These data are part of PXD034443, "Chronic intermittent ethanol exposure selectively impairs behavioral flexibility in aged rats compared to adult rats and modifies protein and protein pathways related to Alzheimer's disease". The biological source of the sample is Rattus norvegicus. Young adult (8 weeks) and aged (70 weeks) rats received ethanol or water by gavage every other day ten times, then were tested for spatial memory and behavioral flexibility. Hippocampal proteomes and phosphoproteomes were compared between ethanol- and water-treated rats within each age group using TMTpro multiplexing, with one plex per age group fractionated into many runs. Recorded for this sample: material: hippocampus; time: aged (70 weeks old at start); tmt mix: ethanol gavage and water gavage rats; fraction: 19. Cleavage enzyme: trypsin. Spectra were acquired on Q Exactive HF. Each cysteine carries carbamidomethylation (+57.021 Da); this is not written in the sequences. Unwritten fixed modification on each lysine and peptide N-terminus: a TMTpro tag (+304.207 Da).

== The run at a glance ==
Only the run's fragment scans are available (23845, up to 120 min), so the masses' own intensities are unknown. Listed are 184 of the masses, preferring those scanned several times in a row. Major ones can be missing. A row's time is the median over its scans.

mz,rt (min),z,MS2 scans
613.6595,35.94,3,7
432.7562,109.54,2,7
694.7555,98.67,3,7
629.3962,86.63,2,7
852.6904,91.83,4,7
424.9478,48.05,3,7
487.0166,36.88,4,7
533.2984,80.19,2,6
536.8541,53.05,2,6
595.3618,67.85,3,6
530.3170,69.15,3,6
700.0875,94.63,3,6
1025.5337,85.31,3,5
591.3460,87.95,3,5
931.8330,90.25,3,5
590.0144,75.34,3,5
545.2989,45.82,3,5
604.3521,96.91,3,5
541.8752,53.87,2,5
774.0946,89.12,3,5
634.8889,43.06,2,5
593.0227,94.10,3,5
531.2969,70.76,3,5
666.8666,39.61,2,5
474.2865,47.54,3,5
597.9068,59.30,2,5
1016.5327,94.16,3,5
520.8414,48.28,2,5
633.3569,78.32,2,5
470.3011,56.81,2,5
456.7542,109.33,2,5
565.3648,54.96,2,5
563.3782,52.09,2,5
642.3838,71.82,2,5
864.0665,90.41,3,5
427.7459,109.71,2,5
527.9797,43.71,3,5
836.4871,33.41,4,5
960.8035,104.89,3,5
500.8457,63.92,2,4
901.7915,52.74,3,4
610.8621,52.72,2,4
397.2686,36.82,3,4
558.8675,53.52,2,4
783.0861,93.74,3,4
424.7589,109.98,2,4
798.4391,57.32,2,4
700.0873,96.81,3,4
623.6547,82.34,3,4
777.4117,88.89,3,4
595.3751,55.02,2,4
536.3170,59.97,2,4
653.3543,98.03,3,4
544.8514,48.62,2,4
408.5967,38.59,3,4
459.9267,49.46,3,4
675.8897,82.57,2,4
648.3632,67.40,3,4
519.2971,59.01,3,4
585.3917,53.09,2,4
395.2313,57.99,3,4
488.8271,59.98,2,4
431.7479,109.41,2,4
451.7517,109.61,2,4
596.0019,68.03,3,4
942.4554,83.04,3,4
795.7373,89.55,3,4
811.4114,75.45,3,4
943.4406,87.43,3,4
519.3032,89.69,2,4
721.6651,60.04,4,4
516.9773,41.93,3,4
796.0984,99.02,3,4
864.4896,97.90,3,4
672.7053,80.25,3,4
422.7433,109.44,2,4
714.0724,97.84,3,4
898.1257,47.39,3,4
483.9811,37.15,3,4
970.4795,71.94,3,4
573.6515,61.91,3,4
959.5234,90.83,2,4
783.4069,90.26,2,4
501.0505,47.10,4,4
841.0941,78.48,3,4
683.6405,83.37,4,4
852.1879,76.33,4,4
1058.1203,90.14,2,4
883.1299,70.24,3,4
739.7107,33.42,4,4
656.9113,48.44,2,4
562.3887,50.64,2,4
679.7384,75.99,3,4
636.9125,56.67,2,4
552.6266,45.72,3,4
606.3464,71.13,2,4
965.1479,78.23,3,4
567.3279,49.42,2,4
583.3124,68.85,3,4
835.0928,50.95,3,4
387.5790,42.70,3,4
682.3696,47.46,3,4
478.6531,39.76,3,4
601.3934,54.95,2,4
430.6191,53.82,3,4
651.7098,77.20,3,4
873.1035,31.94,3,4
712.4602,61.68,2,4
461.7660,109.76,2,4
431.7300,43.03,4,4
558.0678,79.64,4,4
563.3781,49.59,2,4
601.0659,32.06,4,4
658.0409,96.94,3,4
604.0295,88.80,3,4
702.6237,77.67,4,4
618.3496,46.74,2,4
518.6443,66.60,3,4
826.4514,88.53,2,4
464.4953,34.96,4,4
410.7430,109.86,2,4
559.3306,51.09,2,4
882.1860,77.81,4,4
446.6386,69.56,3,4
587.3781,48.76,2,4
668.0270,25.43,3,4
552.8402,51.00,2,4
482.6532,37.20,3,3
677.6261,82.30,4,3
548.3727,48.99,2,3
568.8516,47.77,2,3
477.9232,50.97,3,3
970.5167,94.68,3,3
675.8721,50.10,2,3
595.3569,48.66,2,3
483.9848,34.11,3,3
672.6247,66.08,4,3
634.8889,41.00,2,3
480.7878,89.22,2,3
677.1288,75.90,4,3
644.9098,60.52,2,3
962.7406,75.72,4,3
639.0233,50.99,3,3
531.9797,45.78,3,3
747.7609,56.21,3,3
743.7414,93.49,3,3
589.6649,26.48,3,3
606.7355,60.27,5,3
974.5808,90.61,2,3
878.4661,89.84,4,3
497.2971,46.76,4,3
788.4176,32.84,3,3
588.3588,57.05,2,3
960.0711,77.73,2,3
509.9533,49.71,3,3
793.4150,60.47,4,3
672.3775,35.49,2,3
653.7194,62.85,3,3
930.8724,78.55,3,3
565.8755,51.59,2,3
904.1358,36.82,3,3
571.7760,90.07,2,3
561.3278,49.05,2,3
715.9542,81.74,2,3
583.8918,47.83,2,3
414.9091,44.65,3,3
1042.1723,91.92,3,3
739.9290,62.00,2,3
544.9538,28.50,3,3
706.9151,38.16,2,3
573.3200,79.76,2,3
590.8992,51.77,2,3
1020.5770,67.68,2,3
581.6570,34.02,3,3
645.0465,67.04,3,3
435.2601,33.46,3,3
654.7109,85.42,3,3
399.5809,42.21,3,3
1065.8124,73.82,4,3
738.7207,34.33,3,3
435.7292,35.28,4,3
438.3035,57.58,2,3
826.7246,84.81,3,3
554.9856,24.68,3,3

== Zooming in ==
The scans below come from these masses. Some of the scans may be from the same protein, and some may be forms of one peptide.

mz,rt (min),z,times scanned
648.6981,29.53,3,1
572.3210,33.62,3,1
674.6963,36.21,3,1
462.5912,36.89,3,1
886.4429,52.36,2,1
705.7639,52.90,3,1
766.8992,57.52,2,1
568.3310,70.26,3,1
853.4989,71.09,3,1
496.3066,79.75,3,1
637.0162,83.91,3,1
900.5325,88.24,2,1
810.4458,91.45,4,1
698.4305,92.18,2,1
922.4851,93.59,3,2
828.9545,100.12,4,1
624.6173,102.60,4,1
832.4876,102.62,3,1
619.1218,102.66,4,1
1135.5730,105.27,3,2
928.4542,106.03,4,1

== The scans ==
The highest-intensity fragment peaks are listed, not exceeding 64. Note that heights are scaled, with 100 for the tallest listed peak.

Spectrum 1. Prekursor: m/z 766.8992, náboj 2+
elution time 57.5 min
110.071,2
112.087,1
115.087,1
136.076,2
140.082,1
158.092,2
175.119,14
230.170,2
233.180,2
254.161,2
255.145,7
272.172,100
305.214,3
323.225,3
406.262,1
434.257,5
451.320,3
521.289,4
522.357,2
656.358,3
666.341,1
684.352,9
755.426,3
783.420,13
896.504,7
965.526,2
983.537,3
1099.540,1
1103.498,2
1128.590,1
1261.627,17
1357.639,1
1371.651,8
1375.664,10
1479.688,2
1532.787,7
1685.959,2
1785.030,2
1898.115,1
Fragment matches: 112.087 -> immonium R-NH3; 136.076 -> immonium Y; 158.092 -> y1-NH3+; 175.119 -> y1+; 254.161 -> y2-H2O+; 255.145 -> y2-NH3+; 272.172 -> y2+; 305.214 -> cleaved tag; 406.262 -> a1+; 434.257 -> b1+; 521.289 -> b2+; 656.358 -> a3+; 666.341 -> b3-H2O+; 684.352 -> b3+; 755.426 -> a4+; 783.420 -> b4+; 896.504 -> b5+; 965.526 -> b6-H2O+; 983.537 -> b6+; 1099.540 -> y9+; 1128.590 -> b7-H2O+; 1261.627 -> b8+; 1532.787 -> parent+
Top hit: ESYVLSYDPR - 0.99
Protein: Endonuclease (Endog, A6JTV7)

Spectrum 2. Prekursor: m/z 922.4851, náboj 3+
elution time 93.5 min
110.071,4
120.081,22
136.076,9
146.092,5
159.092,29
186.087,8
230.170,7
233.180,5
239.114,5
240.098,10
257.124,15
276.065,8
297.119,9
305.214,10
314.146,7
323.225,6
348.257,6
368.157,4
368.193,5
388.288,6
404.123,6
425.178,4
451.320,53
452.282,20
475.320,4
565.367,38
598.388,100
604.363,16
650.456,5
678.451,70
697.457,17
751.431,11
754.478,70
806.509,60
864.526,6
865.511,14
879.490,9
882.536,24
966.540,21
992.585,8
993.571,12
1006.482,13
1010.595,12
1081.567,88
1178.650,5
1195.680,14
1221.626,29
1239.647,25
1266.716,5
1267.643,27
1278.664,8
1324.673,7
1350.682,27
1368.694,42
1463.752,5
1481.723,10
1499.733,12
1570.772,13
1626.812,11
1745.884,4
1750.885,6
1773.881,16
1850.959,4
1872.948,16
Fragment matches: 120.081 -> immonium F; 159.092 -> immonium W; 186.087 -> int GQ; 257.124 -> int QQ; 276.065 -> int CD; 305.214 -> cleaved tag; 314.146 -> int GQQ; 404.123 -> int QCD; 451.320 -> y1+; 452.282 -> b1+; 565.367 -> b2+; 598.388 -> y2+; 650.456 -> a3+; 678.451 -> b3+; 697.457 -> y3+; 754.478 -> y4+; 806.509 -> b4+; 865.511 -> y5-NH3+; 882.536 -> y5+; 966.540 -> b5+; 993.571 -> y6-NH3+; 1010.595 -> y6+; 1081.567 -> b6+; 1178.650 -> y8-NH3+; 1195.680 -> y8+; 1239.647 -> a7+; 1266.716 -> y9+; 1267.643 -> b7+; 1350.682 -> b8-H2O+; 1368.694 -> b8+; 1481.723 -> b9-H2O+; 1499.733 -> b9+; 1570.772 -> b10+
Top hit: FLIQCDWTMAGQQQGVFK - 0.99
Protein: Protein TANC2 (Tanc2, F1LTE0)

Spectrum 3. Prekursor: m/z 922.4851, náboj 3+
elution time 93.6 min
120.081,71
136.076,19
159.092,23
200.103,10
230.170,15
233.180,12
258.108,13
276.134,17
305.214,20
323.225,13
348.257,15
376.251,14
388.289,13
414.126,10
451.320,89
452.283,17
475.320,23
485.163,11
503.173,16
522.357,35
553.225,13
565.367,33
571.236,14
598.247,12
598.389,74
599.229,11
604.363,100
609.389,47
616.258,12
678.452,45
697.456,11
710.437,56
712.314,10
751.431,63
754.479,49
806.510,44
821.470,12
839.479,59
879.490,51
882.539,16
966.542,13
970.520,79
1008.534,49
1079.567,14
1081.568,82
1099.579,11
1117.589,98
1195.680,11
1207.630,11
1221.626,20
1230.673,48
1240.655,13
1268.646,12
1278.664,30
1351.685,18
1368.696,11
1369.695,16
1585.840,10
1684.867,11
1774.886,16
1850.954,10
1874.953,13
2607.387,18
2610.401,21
Same precursor as scan 2 and at about the same time. Recurring here: scan 2's b6+, b8+, y1+, y2+, y3+, y4+, y5+ and y8+.
Fragment matches: 120.081 -> immonium F; 159.092 -> immonium W; 305.214 -> cleaved tag; 451.320 -> y1+; 452.283 -> b1+; 565.367 -> b2+; 598.389 -> y2+; 678.452 -> b3+; 697.456 -> y3+; 754.479 -> y4+; 806.510 -> b4+; 882.539 -> y5+; 966.542 -> b5+; 1081.568 -> b6+; 1195.680 -> y8+; 1368.696 -> b8+; 1369.695 -> b8+ M+1; 1684.867 -> y12+
Top hit: FLIQCDWTMAGQQQGVFK - 0.99
Protein: Protein TANC2 (Tanc2, F1LTE0)

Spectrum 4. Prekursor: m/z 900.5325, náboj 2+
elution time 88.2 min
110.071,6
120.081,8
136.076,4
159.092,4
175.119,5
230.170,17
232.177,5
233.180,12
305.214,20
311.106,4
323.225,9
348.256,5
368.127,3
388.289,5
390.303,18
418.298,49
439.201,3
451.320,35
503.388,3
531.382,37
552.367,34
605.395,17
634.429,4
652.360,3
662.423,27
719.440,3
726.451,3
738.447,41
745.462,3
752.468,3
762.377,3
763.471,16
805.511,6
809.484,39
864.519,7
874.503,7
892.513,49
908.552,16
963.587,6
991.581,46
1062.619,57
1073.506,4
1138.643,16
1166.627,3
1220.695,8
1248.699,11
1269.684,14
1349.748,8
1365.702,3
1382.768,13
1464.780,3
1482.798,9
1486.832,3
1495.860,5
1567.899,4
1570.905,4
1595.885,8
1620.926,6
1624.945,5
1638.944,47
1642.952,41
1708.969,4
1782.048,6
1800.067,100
Fragment matches: 159.092 -> immonium W; 305.214 -> cleaved tag; 390.303 -> a1+; 418.298 -> b1+; 451.320 -> y1+; 503.388 -> a2+; 531.382 -> b2+; 552.367 -> y2+; 634.429 -> a3+; 662.423 -> b3+; 738.447 -> y3+; 745.462 -> b4-H2O+; 763.471 -> b4+; 809.484 -> y4+; 864.519 -> a5+; 874.503 -> b5-H2O+; 892.513 -> b5+; 908.552 -> y5+; 963.587 -> a6+; 991.581 -> b6+; 1062.619 -> b7+; 1138.643 -> y7+; 1248.699 -> b8+; 1269.684 -> y8+; 1349.748 -> b9+; 1382.768 -> y9+; 1800.067 -> parent+
Top hit: LLMTEVAWTK - 0.99
Protein: Insulin-degrading enzyme (Ide, P35559)

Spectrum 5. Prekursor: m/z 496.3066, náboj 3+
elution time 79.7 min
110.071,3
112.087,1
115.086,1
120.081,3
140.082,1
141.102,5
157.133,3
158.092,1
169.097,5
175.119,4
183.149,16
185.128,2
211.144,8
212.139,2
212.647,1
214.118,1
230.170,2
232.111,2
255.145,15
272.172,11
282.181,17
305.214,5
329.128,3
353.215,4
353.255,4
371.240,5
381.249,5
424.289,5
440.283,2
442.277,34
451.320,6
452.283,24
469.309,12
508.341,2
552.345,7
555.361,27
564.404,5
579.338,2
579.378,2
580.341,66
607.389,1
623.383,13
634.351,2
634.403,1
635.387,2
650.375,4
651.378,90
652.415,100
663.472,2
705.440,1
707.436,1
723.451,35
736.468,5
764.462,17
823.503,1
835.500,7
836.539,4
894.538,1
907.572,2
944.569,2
Fragment matches: 112.087 -> immonium R-NH3; 120.081 -> immonium F; 141.102 -> int AP-CO; 157.133 -> int AI-CO; 158.092 -> y1-NH3+; 169.097 -> int AP; 175.119 -> y1+; 183.149 -> int PL-CO; 185.128 -> int AI; 211.144 -> int PL; 255.145 -> y2-NH3+; 272.172 -> y2+; 282.181 -> int IAP; 305.214 -> cleaved tag; 353.215 -> int AIAP; 371.240 -> y3+; 381.249 -> int PLAV; 424.289 -> a1+; 442.277 -> y4+; 452.283 -> b1+; 552.345 -> a2+; 555.361 -> y5+; 580.341 -> b2+; 623.383 -> a3+; 634.351 -> b3-NH3+; 635.387 -> y6-NH3+; 651.378 -> b3+; 652.415 -> y6+; 723.451 -> y7+; 736.468 -> a4+; 764.462 -> b4+; 835.500 -> b5+; 836.539 -> y8+; 907.572 -> y9+
Top hit: FQAIAPLAVPR - 0.99
Protein: Membrane-associated phosphatidylinositol transfer protein 1 (Pitpnm1, Q5U2N3)

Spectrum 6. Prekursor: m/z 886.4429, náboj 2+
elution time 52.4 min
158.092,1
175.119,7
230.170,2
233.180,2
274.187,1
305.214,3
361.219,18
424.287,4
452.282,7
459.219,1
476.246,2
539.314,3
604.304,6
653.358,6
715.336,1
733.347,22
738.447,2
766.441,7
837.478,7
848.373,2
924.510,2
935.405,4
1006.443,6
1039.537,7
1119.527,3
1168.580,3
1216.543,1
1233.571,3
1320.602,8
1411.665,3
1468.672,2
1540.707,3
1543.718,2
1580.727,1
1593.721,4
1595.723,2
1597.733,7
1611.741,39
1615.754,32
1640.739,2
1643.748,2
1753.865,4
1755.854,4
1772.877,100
Fragment matches: 158.092 -> y1-NH3+; 175.119 -> y1+; 274.187 -> y2+; 305.214 -> cleaved tag; 361.219 -> y3+; 424.287 -> a1+; 452.282 -> b1+; 459.219 -> y4-NH3+; 476.246 -> y4+; 539.314 -> b2+; 604.304 -> y5+; 653.358 -> b3+; 715.336 -> y6-H2O+; 733.347 -> y6+; 738.447 -> a4+; 766.441 -> b4+; 837.478 -> b5+; 848.373 -> y7+; 924.510 -> b6+; 935.405 -> y8+; 1006.443 -> y9+; 1039.537 -> b7+; 1119.527 -> y10+; 1168.580 -> b8+; 1216.543 -> y11-NH3+; 1233.571 -> y11+; 1320.602 -> y12+; 1411.665 -> b10+; 1580.727 -> b12-NH3+
Top hit: FSNLASDEQDSVR - 0.99
Protein: Protein phosphatase 2 scaffold subunit A alpha (Ppp2r1a, A0ABK0LN53)

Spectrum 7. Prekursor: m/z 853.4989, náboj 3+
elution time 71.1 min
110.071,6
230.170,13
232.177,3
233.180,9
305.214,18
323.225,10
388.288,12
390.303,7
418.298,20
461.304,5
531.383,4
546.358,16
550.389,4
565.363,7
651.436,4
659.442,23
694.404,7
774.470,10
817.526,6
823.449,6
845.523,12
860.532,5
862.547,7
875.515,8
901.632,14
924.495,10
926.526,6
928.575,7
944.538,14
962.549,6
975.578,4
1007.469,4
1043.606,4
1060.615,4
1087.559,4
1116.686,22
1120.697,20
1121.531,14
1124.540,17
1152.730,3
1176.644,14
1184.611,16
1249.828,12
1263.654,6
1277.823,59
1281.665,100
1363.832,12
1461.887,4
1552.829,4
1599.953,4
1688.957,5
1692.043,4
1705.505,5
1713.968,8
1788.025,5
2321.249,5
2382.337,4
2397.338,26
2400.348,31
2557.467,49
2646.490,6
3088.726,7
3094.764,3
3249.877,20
Fragment matches: 305.214 -> cleaved tag; 390.303 -> a1+; 418.298 -> b1+; 546.358 -> b2+; 565.363 -> y2+; 659.442 -> b3+; 694.404 -> y3+; 817.526 -> a4+; 823.449 -> y4+; 845.523 -> b4+; 860.532 -> int QLWK; 924.495 -> y5+; 1087.559 -> y6+; 1184.611 -> y7+; 1249.828 -> a5+; 1263.654 -> y8-H2O+; 1277.823 -> b5+; 1281.665 -> y8+; 1713.968 -> y9+
Top hit: IQLWKPPYTEENK - 0.99
Protein: NEDD8 ultimate buster 1 (Nub1, A6K529)

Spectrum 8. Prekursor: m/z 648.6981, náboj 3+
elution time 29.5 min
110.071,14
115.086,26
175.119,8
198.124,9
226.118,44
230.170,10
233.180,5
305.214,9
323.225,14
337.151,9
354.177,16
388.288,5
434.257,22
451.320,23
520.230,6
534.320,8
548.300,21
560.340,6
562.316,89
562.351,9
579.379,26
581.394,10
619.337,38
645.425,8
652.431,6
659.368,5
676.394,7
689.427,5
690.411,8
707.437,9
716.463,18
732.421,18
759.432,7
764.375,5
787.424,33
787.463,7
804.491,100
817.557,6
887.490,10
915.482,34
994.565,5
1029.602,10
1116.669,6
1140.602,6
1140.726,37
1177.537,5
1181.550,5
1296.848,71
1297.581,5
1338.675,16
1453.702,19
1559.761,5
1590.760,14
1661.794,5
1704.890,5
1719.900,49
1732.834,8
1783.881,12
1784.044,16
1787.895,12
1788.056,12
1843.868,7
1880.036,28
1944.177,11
Fragment matches: 305.214 -> cleaved tag; 354.177 -> int QPQ; 434.257 -> b1+; 451.320 -> y1+; 534.320 -> a2+; 562.316 -> b2+; 562.351 -> y2-NH3+; 579.379 -> y2+; 659.368 -> b3+; 689.427 -> y3-H2O+; 690.411 -> y3-NH3+; 707.437 -> y3+; 759.432 -> a4+; 787.424 -> b4+; 787.463 -> y4-NH3+; 804.491 -> y4+; 887.490 -> a5+; 915.482 -> b5+; 1029.602 -> y6+; 1140.602 -> b7+
Top hit: EQPQQPQPQQK - 0.99
Protein: RCG50655 (Tfcp2, A6KCK2)

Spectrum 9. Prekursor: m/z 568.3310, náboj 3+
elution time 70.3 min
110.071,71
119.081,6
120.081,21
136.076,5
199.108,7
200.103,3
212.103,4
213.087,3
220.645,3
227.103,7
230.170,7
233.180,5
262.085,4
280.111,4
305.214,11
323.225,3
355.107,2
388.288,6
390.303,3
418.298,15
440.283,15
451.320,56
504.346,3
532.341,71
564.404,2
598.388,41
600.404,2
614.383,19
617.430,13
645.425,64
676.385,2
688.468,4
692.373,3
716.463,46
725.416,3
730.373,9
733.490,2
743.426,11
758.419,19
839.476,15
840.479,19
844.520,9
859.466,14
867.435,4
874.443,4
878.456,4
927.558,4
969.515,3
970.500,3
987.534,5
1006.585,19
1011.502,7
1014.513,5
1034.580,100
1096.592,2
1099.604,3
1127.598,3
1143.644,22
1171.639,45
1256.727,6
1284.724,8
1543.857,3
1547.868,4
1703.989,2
Fragment matches: 120.081 -> immonium F; 200.103 -> int AQ; 262.085 -> int TC; 305.214 -> cleaved tag; 390.303 -> a1+; 418.298 -> b1+; 451.320 -> y1+; 504.346 -> a2+; 532.341 -> b2+; 598.388 -> y2+; 617.430 -> a3+; 645.425 -> b3+; 688.468 -> a4+; 716.463 -> b4+; 758.419 -> y3+; 844.520 -> b5+; 859.466 -> y4+; 927.558 -> b6-H2O+; 969.515 -> y5-H2O+; 970.500 -> y5-NH3+; 987.534 -> y5+; 1171.639 -> y7+
Top hit: LNLAQTCFK - 0.99
Protein: NEDD8 ultimate buster 1 (Nub1, A6K529)

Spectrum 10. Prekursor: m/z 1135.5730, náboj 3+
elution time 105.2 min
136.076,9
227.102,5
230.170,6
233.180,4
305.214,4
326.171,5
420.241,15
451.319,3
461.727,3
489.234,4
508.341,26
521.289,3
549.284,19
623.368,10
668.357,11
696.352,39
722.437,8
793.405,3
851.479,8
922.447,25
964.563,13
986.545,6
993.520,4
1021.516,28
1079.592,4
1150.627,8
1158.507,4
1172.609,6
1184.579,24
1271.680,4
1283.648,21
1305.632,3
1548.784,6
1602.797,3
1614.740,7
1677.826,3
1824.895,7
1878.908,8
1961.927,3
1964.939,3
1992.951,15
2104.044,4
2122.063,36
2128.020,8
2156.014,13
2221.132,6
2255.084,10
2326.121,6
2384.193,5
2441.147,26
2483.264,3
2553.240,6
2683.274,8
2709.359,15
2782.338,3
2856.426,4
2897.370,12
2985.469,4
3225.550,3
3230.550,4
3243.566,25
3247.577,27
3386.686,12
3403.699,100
Fragment matches: 136.076 -> immonium Y; 227.102 -> int PE; 305.214 -> cleaved tag; 326.171 -> int PEV; 420.241 -> b1+; 451.319 -> y1+; 489.234 -> int PEVY; 508.341 -> y2+; 521.289 -> a2+; 549.284 -> b2+; 623.368 -> y3+; 668.357 -> a3+; 696.352 -> b3+; 722.437 -> y4+; 793.405 -> b4+; 851.479 -> y5+; 922.447 -> b5+; 964.563 -> y6+; 993.520 -> a6+; 1021.516 -> b6+; 1079.592 -> y7+; 1150.627 -> y8+; 1184.579 -> b7+; 1283.648 -> b8+; 1677.826 -> y12+; 1824.895 -> y13+; 1878.908 -> b13+; 1992.951 -> b14+; 2104.044 -> y16-H2O+; 2122.063 -> y16+; 2128.020 -> a15+; 2156.014 -> b15+; 2221.132 -> y17+; 2255.084 -> b16+; 2326.121 -> b17+; 2384.193 -> y18+; 2441.147 -> b18+; 2483.264 -> y19+; 2683.274 -> b20+; 2709.359 -> y21+; 2782.338 -> b21+; 2856.426 -> y22+; 2897.370 -> b22+; 2985.469 -> y23+
Top hit: DEFPEVYVPTVFENYVADIEVDGK + a sodium ion in place of a proton (+21.982 Da) (site open) - 0.90
Protein: Rho-related GTP-binding protein RhoB (Rhob, P62747)

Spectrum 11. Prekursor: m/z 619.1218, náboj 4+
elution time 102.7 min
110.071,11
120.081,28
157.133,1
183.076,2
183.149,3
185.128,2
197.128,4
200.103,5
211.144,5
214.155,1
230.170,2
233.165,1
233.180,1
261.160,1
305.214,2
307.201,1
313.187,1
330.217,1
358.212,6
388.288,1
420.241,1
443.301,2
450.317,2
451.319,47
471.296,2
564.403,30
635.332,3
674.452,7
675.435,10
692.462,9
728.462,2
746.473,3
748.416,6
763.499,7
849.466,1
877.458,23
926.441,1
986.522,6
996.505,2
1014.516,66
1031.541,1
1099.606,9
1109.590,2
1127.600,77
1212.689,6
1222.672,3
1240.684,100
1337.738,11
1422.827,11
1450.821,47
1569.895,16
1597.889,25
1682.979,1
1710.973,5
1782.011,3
Fragment matches: 110.071 -> immonium H; 120.081 -> immonium F; 157.133 -> int LA-CO; 183.149 -> int LP-CO; 185.128 -> int LA; 200.103 -> int AQ; 211.144 -> int LP; 233.165 -> int LF-CO; 261.160 -> int LF; 305.214 -> cleaved tag; 313.187 -> int LAQ; 358.212 -> int PLF; 420.241 -> b1+; 451.319 -> y1+; 471.296 -> int LPLF; 564.403 -> y2+; 635.332 -> b3+; 674.452 -> y3-H2O+; 675.435 -> y3-NH3+; 692.462 -> y3+; 746.473 -> y4-NH3+; 748.416 -> b4+; 763.499 -> y4+; 849.466 -> a5+; 877.458 -> b5+; 986.522 -> a6+; 996.505 -> b6-H2O+; 1014.516 -> b6+; 1099.606 -> a7+; 1109.590 -> b7-H2O+; 1127.600 -> b7+; 1212.689 -> a8+; 1222.672 -> b8-H2O+; 1240.684 -> b8+; 1337.738 -> b9+; 1422.827 -> a10+; 1450.821 -> b10+; 1569.895 -> a11+; 1597.889 -> b11+; 1682.979 -> a12+; 1710.973 -> b12+; 1782.011 -> b13+
Top hit: DNTIEHLLPLFLAQLK - 0.99
Protein: Protein phosphatase 2 scaffold subunit A alpha (Ppp2r1a, A0ABK0LN53)

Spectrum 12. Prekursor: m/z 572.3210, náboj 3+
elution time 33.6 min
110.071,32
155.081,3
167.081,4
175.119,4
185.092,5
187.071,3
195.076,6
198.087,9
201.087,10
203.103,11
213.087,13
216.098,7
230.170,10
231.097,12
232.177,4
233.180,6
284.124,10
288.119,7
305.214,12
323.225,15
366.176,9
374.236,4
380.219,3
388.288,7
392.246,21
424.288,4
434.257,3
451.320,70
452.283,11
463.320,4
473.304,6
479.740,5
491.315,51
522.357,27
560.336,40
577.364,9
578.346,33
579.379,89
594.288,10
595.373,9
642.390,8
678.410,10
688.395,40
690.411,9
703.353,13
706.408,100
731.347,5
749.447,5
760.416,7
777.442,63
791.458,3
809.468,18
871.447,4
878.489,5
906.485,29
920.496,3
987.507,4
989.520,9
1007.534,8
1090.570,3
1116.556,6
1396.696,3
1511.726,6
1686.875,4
Fragment matches: 187.071 -> int EG; 198.087 -> int SQ-H2O; 201.087 -> int AE; 203.103 -> int ET-CO; 213.087 -> int ET-H2O; 216.098 -> int SQ; 231.097 -> int ET; 288.119 -> int TEG; 305.214 -> cleaved tag; 392.246 -> b1+; 451.320 -> y1+; 463.320 -> a2+; 473.304 -> b2-H2O+; 491.315 -> b2+; 522.357 -> y2+; 560.336 -> b3-H2O+; 578.346 -> b3+; 579.379 -> y3+; 678.410 -> a4+; 688.395 -> b4-H2O+; 690.411 -> y4-H2O+; 706.408 -> b4+; 749.447 -> a5+; 760.416 -> b5-NH3+; 777.442 -> b5+; 791.458 -> y5-H2O+; 809.468 -> y5+; 878.489 -> a6+; 906.485 -> b6+; 920.496 -> y6-H2O+; 989.520 -> b7-H2O+; 1007.534 -> b7+
Top hit: SVSQAETEGAK - 0.99
Protein: GRIP and coiled-coil domain-containing protein 2 (Gcc2, D3ZZL9)

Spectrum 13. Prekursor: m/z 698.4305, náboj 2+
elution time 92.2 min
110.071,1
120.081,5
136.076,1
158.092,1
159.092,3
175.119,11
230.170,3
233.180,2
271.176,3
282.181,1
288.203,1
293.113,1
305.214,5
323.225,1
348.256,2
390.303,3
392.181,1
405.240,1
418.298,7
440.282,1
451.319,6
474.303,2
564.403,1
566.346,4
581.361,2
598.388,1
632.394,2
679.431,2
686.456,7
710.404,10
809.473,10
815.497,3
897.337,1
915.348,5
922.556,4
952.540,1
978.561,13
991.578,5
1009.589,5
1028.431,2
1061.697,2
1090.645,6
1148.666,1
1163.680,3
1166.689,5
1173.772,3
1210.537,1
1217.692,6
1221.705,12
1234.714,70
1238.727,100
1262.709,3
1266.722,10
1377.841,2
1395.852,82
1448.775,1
Fragment matches: no assignments
Top hit: no reliable match

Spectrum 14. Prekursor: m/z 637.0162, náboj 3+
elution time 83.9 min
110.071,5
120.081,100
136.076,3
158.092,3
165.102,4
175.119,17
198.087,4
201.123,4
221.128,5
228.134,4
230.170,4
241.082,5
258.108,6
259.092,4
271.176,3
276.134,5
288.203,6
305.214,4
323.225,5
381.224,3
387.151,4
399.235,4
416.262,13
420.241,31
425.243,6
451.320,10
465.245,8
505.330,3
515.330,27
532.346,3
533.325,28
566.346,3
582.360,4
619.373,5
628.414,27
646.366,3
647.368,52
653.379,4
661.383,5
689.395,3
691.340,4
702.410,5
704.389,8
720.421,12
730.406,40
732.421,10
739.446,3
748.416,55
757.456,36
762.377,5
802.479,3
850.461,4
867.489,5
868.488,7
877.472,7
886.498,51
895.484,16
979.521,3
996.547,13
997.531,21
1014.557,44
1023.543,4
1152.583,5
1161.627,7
Fragment matches: 120.081 -> immonium F; 158.092 -> y1-NH3+; 175.119 -> y1+; 228.134 -> int IN; 241.082 -> int EE-H2O; 258.108 -> int QE; 259.092 -> int EE; 271.176 -> y2-NH3+; 276.134 -> int FQ; 288.203 -> y2+; 305.214 -> cleaved tag; 387.151 -> int QEE; 399.235 -> y3-NH3+; 416.262 -> y3+; 420.241 -> b1+; 505.330 -> a2+; 515.330 -> y4+; 533.325 -> b2+; 619.373 -> a3+; 628.414 -> y5+; 647.368 -> b3+; 720.421 -> a4+; 730.406 -> b4-H2O+; 739.446 -> y6-H2O+; 748.416 -> b4+; 757.456 -> y6+; 867.489 -> a5+; 868.488 -> y7-H2O+; 877.472 -> b5-H2O+; 886.498 -> y7+; 895.484 -> b5+; 996.547 -> y8-H2O+; 997.531 -> y8-NH3+; 1014.557 -> y8+; 1023.543 -> b6+; 1152.583 -> b7+; 1161.627 -> y9+
Top hit: DINTFQEEIVQLR - 0.99
Protein: GRIP and coiled-coil domain-containing protein 2 (Gcc2, D3ZZL9)

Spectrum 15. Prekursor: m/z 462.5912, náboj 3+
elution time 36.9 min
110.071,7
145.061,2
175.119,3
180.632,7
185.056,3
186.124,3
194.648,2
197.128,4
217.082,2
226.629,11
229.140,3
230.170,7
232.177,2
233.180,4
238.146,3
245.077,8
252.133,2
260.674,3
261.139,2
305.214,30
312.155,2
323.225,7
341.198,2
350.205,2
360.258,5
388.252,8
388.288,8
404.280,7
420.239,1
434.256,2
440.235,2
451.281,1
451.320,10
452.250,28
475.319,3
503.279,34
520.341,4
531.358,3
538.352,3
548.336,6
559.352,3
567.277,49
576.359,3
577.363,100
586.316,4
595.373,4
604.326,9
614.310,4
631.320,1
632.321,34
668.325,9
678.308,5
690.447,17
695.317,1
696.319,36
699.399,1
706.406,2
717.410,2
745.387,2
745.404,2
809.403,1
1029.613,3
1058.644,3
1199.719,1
Fragment matches: 217.082 -> int DE-CO; 245.077 -> int DE; 260.674 -> y2++; 305.214 -> cleaved tag; 451.320 -> y1+; 452.250 -> b1+; 503.279 -> b2-CH4SO+; 520.341 -> y2+; 559.352 -> y3-H2O+; 567.277 -> b2+; 577.363 -> y3+; 632.321 -> b3-CH4SO+; 668.325 -> a3+; 678.308 -> b3-H2O+; 690.447 -> y4+; 696.319 -> b3+; 745.404 -> b4-CH4SO+; 809.403 -> b4+
Top hit: M[Oxidation]DELGS[Dehydrated]K - 0.90
Protein: Claudin-11 (Cldn11, Q99P82)

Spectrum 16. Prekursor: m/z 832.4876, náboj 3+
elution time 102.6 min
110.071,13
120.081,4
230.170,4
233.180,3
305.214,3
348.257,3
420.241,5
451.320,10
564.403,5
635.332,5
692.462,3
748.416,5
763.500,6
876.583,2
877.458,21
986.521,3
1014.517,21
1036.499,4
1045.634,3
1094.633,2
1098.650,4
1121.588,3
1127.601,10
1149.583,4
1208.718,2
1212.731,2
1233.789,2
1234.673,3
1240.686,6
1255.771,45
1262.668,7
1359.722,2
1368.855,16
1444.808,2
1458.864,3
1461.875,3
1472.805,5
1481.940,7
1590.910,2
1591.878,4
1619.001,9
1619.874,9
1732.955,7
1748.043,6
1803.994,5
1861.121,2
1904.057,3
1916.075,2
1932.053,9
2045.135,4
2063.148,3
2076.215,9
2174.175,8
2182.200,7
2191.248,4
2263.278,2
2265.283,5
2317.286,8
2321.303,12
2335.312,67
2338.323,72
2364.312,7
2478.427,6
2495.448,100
Fragment matches: no assignments
Top hit: no confident match

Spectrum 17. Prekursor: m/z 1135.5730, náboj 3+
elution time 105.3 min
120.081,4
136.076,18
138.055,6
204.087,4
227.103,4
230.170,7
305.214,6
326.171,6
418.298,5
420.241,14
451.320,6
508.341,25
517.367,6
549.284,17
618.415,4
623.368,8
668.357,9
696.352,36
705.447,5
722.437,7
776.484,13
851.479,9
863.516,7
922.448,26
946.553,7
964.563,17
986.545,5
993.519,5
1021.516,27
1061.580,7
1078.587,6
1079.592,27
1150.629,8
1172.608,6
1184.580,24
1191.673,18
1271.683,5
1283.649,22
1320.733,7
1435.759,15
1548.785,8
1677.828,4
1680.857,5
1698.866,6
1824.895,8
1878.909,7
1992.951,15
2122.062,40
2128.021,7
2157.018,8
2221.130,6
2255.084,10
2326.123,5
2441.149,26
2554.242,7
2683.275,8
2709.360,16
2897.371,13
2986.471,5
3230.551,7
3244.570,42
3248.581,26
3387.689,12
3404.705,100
The same precursor as scan 10 and at about the same time. Shared peaks include that scan's y6+, y7+, y8+, y12+, y13+, y16+, y17+ and y21+.
Fragment matches: 120.081 -> immonium F; 136.076 -> immonium Y; 227.103 -> int PE; 305.214 -> cleaved tag; 326.171 -> int PEV; 420.241 -> b1+; 451.320 -> y1+; 508.341 -> y2+; 549.284 -> b2+; 623.368 -> y3+; 668.357 -> a3+; 696.352 -> b3+; 722.437 -> y4+; 851.479 -> y5+; 922.448 -> b5+; 946.553 -> y6-H2O+; 964.563 -> y6+; 993.519 -> a6+; 1021.516 -> b6+; 1061.580 -> y7-H2O+; 1079.592 -> y7+; 1150.629 -> y8+; 1184.580 -> b7+; 1283.649 -> b8+; 1677.828 -> y12+; 1824.895 -> y13+; 1878.909 -> b13+; 1992.951 -> b14+; 2122.062 -> y16+; 2221.130 -> y17+; 2255.084 -> b16+; 2326.123 -> b17+; 2441.149 -> b18+; 2554.242 -> b19+; 2683.275 -> b20+; 2709.360 -> y21+; 2897.371 -> b22+; 3404.705 -> parent+
Top hit: DEFPEVYVPTVFENYVADIEVDGK + a sodium ion in place of a proton (+21.982 Da) (site open) - 0.90
Protein: Rho-related GTP-binding protein RhoB (Rhob, P62747)

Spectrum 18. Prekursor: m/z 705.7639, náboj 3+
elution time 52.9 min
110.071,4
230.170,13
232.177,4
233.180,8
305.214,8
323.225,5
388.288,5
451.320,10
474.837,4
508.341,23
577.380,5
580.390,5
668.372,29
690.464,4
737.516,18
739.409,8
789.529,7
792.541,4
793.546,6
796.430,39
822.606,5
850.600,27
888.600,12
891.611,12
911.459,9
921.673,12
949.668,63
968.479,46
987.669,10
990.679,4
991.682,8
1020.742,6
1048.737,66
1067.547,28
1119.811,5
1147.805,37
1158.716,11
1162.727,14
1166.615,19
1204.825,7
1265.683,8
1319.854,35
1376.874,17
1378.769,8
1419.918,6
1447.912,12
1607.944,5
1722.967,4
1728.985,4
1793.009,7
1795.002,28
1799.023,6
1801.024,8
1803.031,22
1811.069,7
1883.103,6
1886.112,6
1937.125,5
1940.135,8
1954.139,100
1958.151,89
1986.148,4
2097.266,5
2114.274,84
Fragment matches: 305.214 -> cleaved tag; 451.320 -> y1+; 508.341 -> y2+; 668.372 -> y3+; 737.516 -> b1+; 739.409 -> y4+; 796.430 -> y5+; 822.606 -> a2+; 850.600 -> b2+; 911.459 -> y6+; 921.673 -> a3+; 949.668 -> b3+; 968.479 -> y7+; 1020.742 -> a4+; 1048.737 -> b4+; 1067.547 -> y8+; 1119.811 -> a5+; 1147.805 -> b5+; 1166.615 -> y9+; 1204.825 -> b6+; 1265.683 -> y10+; 1319.854 -> b7+; 1376.874 -> b8+; 1378.769 -> y11+; 1419.918 -> a9+; 1447.912 -> b9+; 1607.944 -> b10+
Top hit: KLVVVGDGACGK - 0.99
Protein: Rho-related GTP-binding protein RhoB (Rhob, P62747)

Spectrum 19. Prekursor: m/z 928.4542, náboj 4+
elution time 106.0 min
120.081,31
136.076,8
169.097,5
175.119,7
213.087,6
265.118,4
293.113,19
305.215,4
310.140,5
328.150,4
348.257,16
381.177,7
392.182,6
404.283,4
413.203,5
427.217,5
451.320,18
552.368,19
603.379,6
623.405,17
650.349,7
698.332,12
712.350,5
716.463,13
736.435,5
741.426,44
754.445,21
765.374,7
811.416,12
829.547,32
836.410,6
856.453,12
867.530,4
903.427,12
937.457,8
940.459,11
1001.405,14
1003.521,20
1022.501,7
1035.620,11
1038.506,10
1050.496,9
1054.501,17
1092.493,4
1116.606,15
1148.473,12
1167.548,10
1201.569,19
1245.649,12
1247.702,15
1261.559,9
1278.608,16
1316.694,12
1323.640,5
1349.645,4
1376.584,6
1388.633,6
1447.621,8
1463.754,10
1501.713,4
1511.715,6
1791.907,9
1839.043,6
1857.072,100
Fragment matches: 120.081 -> immonium F; 305.215 -> cleaved tag; 310.140 -> int PDP; 328.150 -> int PTE; 381.177 -> int PDPA; 427.217 -> int PTEV; 451.320 -> y1+; 552.368 -> y2+; 623.405 -> y3+; 736.435 -> y4-H2O+; 754.445 -> y4+; 867.530 -> y5+; 903.427 -> b5-H3PO4+; 1001.405 -> b5+; 1035.620 -> y7+; 1050.496 -> b6-H3PO4+; 1148.473 -> b6+; 1247.702 -> y9+; 1261.559 -> b7+; 1278.608 -> b8-H3PO4+; 1349.645 -> b9-H3PO4+; 1376.584 -> b8+; 1447.621 -> b9+
Top hit: WNS[Phospho]NDFIDAFASPTEVEGVPDPAIMATK - 0.85 / something unlisted - 0.15
Protein: Membrane-associated phosphatidylinositol transfer protein 1 (Pitpnm1, Q5U2N3)

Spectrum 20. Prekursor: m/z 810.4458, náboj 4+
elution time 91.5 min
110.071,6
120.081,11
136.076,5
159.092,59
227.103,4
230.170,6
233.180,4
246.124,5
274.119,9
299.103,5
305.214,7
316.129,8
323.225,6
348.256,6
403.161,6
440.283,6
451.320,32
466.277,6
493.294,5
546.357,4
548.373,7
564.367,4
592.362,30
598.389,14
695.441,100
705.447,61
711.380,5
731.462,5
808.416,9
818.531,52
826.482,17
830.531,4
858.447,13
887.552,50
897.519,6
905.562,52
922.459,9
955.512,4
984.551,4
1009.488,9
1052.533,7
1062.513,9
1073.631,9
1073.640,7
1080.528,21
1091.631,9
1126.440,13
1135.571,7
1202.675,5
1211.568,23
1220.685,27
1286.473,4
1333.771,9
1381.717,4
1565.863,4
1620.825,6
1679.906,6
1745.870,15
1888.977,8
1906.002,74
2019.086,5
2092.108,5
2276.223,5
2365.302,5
Fragment matches: no assignments
Top hit: unassigned

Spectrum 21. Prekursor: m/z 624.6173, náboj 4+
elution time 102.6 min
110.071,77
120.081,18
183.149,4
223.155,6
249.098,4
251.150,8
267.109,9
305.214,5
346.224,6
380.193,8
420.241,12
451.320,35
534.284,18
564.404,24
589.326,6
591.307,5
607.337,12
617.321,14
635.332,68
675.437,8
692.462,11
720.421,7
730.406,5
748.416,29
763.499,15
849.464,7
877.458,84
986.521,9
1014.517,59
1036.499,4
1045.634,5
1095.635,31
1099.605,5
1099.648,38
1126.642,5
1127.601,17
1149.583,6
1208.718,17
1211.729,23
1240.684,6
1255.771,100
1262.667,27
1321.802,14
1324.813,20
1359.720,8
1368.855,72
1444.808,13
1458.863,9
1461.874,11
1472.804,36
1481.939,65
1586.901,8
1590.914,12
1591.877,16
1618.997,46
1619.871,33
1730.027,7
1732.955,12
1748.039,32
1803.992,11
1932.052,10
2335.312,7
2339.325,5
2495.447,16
Fragment matches: no assignments
Top hit: unidentified

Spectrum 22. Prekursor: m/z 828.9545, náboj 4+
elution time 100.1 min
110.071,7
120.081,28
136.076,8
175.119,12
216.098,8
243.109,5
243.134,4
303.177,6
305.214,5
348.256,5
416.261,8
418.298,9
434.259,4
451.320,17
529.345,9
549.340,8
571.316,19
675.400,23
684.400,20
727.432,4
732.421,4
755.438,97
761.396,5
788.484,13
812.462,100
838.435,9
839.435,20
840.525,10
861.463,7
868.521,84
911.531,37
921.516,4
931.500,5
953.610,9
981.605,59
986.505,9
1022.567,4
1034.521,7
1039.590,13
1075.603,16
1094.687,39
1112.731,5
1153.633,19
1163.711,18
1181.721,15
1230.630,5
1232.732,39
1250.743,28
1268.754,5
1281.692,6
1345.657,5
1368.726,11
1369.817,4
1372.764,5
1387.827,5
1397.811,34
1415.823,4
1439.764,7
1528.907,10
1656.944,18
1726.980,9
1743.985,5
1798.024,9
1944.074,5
Fragment matches: 110.071 -> immonium H; 120.081 -> immonium F; 175.119 -> y1+; 216.098 -> int SQ; 243.109 -> int QN; 243.134 -> int LE; 303.177 -> y2+; 305.214 -> cleaved tag; 416.261 -> y3+; 434.259 -> b1+; 529.345 -> y4+; 571.316 -> b2+; 684.400 -> b3+; 755.438 -> b4+; 812.462 -> y7+; 840.525 -> a5+; 868.521 -> b5+; 911.531 -> y8+; 953.610 -> a6+; 981.605 -> b6+; 1022.567 -> y9-NH3+; 1039.590 -> y9+; 1094.687 -> b7+; 1153.633 -> y10+; 1163.711 -> b8-H2O+; 1181.721 -> b8+; 1250.743 -> b9-H2O+; 1268.754 -> b9+; 1281.692 -> y11+; 1368.726 -> y12+; 1387.827 -> a10+; 1397.811 -> b10-H2O+; 1415.823 -> b10+; 1439.764 -> y13+; 1528.907 -> b11+; 1726.980 -> b13-H2O+; 1944.074 -> b15+
Top hit: EHLALLLSSFLESQASQNQVGPELLQR as its M+1 isotope - 0.99
Protein: TNF receptor-associated factor (Traf2, B5DFH7)

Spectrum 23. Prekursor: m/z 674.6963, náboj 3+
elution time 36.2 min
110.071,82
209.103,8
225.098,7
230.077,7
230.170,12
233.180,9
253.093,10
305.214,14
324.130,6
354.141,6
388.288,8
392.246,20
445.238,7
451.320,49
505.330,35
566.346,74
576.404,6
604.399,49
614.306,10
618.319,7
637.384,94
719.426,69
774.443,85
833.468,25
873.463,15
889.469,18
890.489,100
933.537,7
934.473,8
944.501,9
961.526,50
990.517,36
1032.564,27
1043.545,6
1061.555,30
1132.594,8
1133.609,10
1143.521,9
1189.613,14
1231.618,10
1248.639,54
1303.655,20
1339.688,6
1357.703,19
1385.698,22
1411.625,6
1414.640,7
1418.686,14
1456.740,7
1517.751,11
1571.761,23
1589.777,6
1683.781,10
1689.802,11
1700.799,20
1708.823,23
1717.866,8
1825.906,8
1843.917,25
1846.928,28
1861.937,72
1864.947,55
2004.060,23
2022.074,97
Fragment matches: 110.071 -> immonium H; 209.103 -> int HA; 225.098 -> int DH-CO; 230.077 -> int DN; 253.093 -> int DH; 305.214 -> cleaved tag; 324.130 -> int DHA; 354.141 -> int TDH; 392.246 -> b1+; 445.238 -> y5++; 451.320 -> y1+; 505.330 -> b2+; 566.346 -> y2+; 576.404 -> a3+; 604.399 -> b3+; 637.384 -> y3+; 719.426 -> b4+; 774.443 -> y4+; 833.468 -> b5+; 873.463 -> b6-NH3+; 889.469 -> y5+; 890.489 -> b6+; 933.537 -> a7+; 944.501 -> b7-NH3+; 961.526 -> b7+; 990.517 -> y6+; 1032.564 -> b8+; 1043.545 -> y7-H2O+; 1061.555 -> y7+; 1132.594 -> y8+; 1133.609 -> b9+; 1189.613 -> y9+; 1231.618 -> b10-NH3+; 1248.639 -> b10+; 1303.655 -> y10+; 1357.703 -> a11+; 1385.698 -> b11+; 1418.686 -> y11+; 1456.740 -> b12+; 1517.751 -> y12+; 1571.761 -> b13+; 2022.074 -> parent+
Top hit: SLVDNGAATDHADK - 0.99
Protein: Protein TANC2 (Tanc2, F1LTE0)

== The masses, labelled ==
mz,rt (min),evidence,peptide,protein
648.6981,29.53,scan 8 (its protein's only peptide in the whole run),EQPQQPQPQQK,Tfcp2 (rests on one peptide)
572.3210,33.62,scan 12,SVSQAETEGAK,Gcc2
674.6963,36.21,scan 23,SLVDNGAATDHADK,Tanc2
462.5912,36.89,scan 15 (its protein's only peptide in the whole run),M[Oxidation]DELGS[Dehydrated]K,Cldn11 (rests on one peptide)
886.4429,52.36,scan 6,FSNLASDEQDSVR,Ppp2r1a
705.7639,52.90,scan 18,KLVVVGDGACGK,Rhob
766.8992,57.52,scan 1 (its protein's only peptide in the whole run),ESYVLSYDPR,Endog (rests on one peptide)
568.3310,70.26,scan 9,LNLAQTCFK,Nub1
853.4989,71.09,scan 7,IQLWKPPYTEENK,Nub1
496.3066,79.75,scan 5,FQAIAPLAVPR,Pitpnm1
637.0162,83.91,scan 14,DINTFQEEIVQLR,Gcc2
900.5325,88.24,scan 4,LLMTEVAWTK,Ide
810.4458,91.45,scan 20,not assigned,-
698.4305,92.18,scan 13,not assigned,-
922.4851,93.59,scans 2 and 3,FLIQCDWTMAGQQQGVFK,Tanc2
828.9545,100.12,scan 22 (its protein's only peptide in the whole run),EHLALLLSSFLESQASQNQVGPELLQR as its M+1 isotope,Traf2 (rests on one peptide)
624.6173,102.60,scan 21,not assigned,-
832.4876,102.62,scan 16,not assigned,-
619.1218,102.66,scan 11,DNTIEHLLPLFLAQLK,Ppp2r1a
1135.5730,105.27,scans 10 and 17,"DEFPEVYVPTVFENYVADIEVDGK and a sodium ion in place of a proton (+21.982 Da), position not fixed by the fragments",Rhob
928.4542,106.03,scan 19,WNS[Phospho]NDFIDAFASPTEVEGVPDPAIMATK,Pitpnm1

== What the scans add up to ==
- Scans 2, 3 and 23: 2 peptides of Protein TANC2 (Tanc2, F1LTE0). These scans cover residues 969-986 and 1151-1164 of its 1992 residues.
- Scans 5 and 19: 2 peptides of Membrane-associated phosphatidylinositol transfer protein 1 (Pitpnm1, Q5U2N3). These scans cover residues 371-398 and 746-756 of its 1242 residues.
- Scans 6 and 11: 2 peptides of Protein phosphatase 2 scaffold subunit A alpha (Ppp2r1a, A0ABK0LN53). These scans cover residues 213-225 and 363-378 of its 593 residues.
- Scans 7 and 9: 2 peptides of NEDD8 ultimate buster 1 (Nub1, A6K529). These scans cover residues 44-56 and 329-337 of its 424 residues.
- Scans 10, 17 and 18: 2 peptides of Rho-related GTP-binding protein RhoB (Rhob, P62747). These scans cover residues 7-18 and 28-51 of its 196 residues.
- Scans 12 and 14: 2 peptides of GRIP and coiled-coil domain-containing protein 2 (Gcc2, D3ZZL9). These scans cover residues 232-244 and 1329-1339 of its 1679 residues.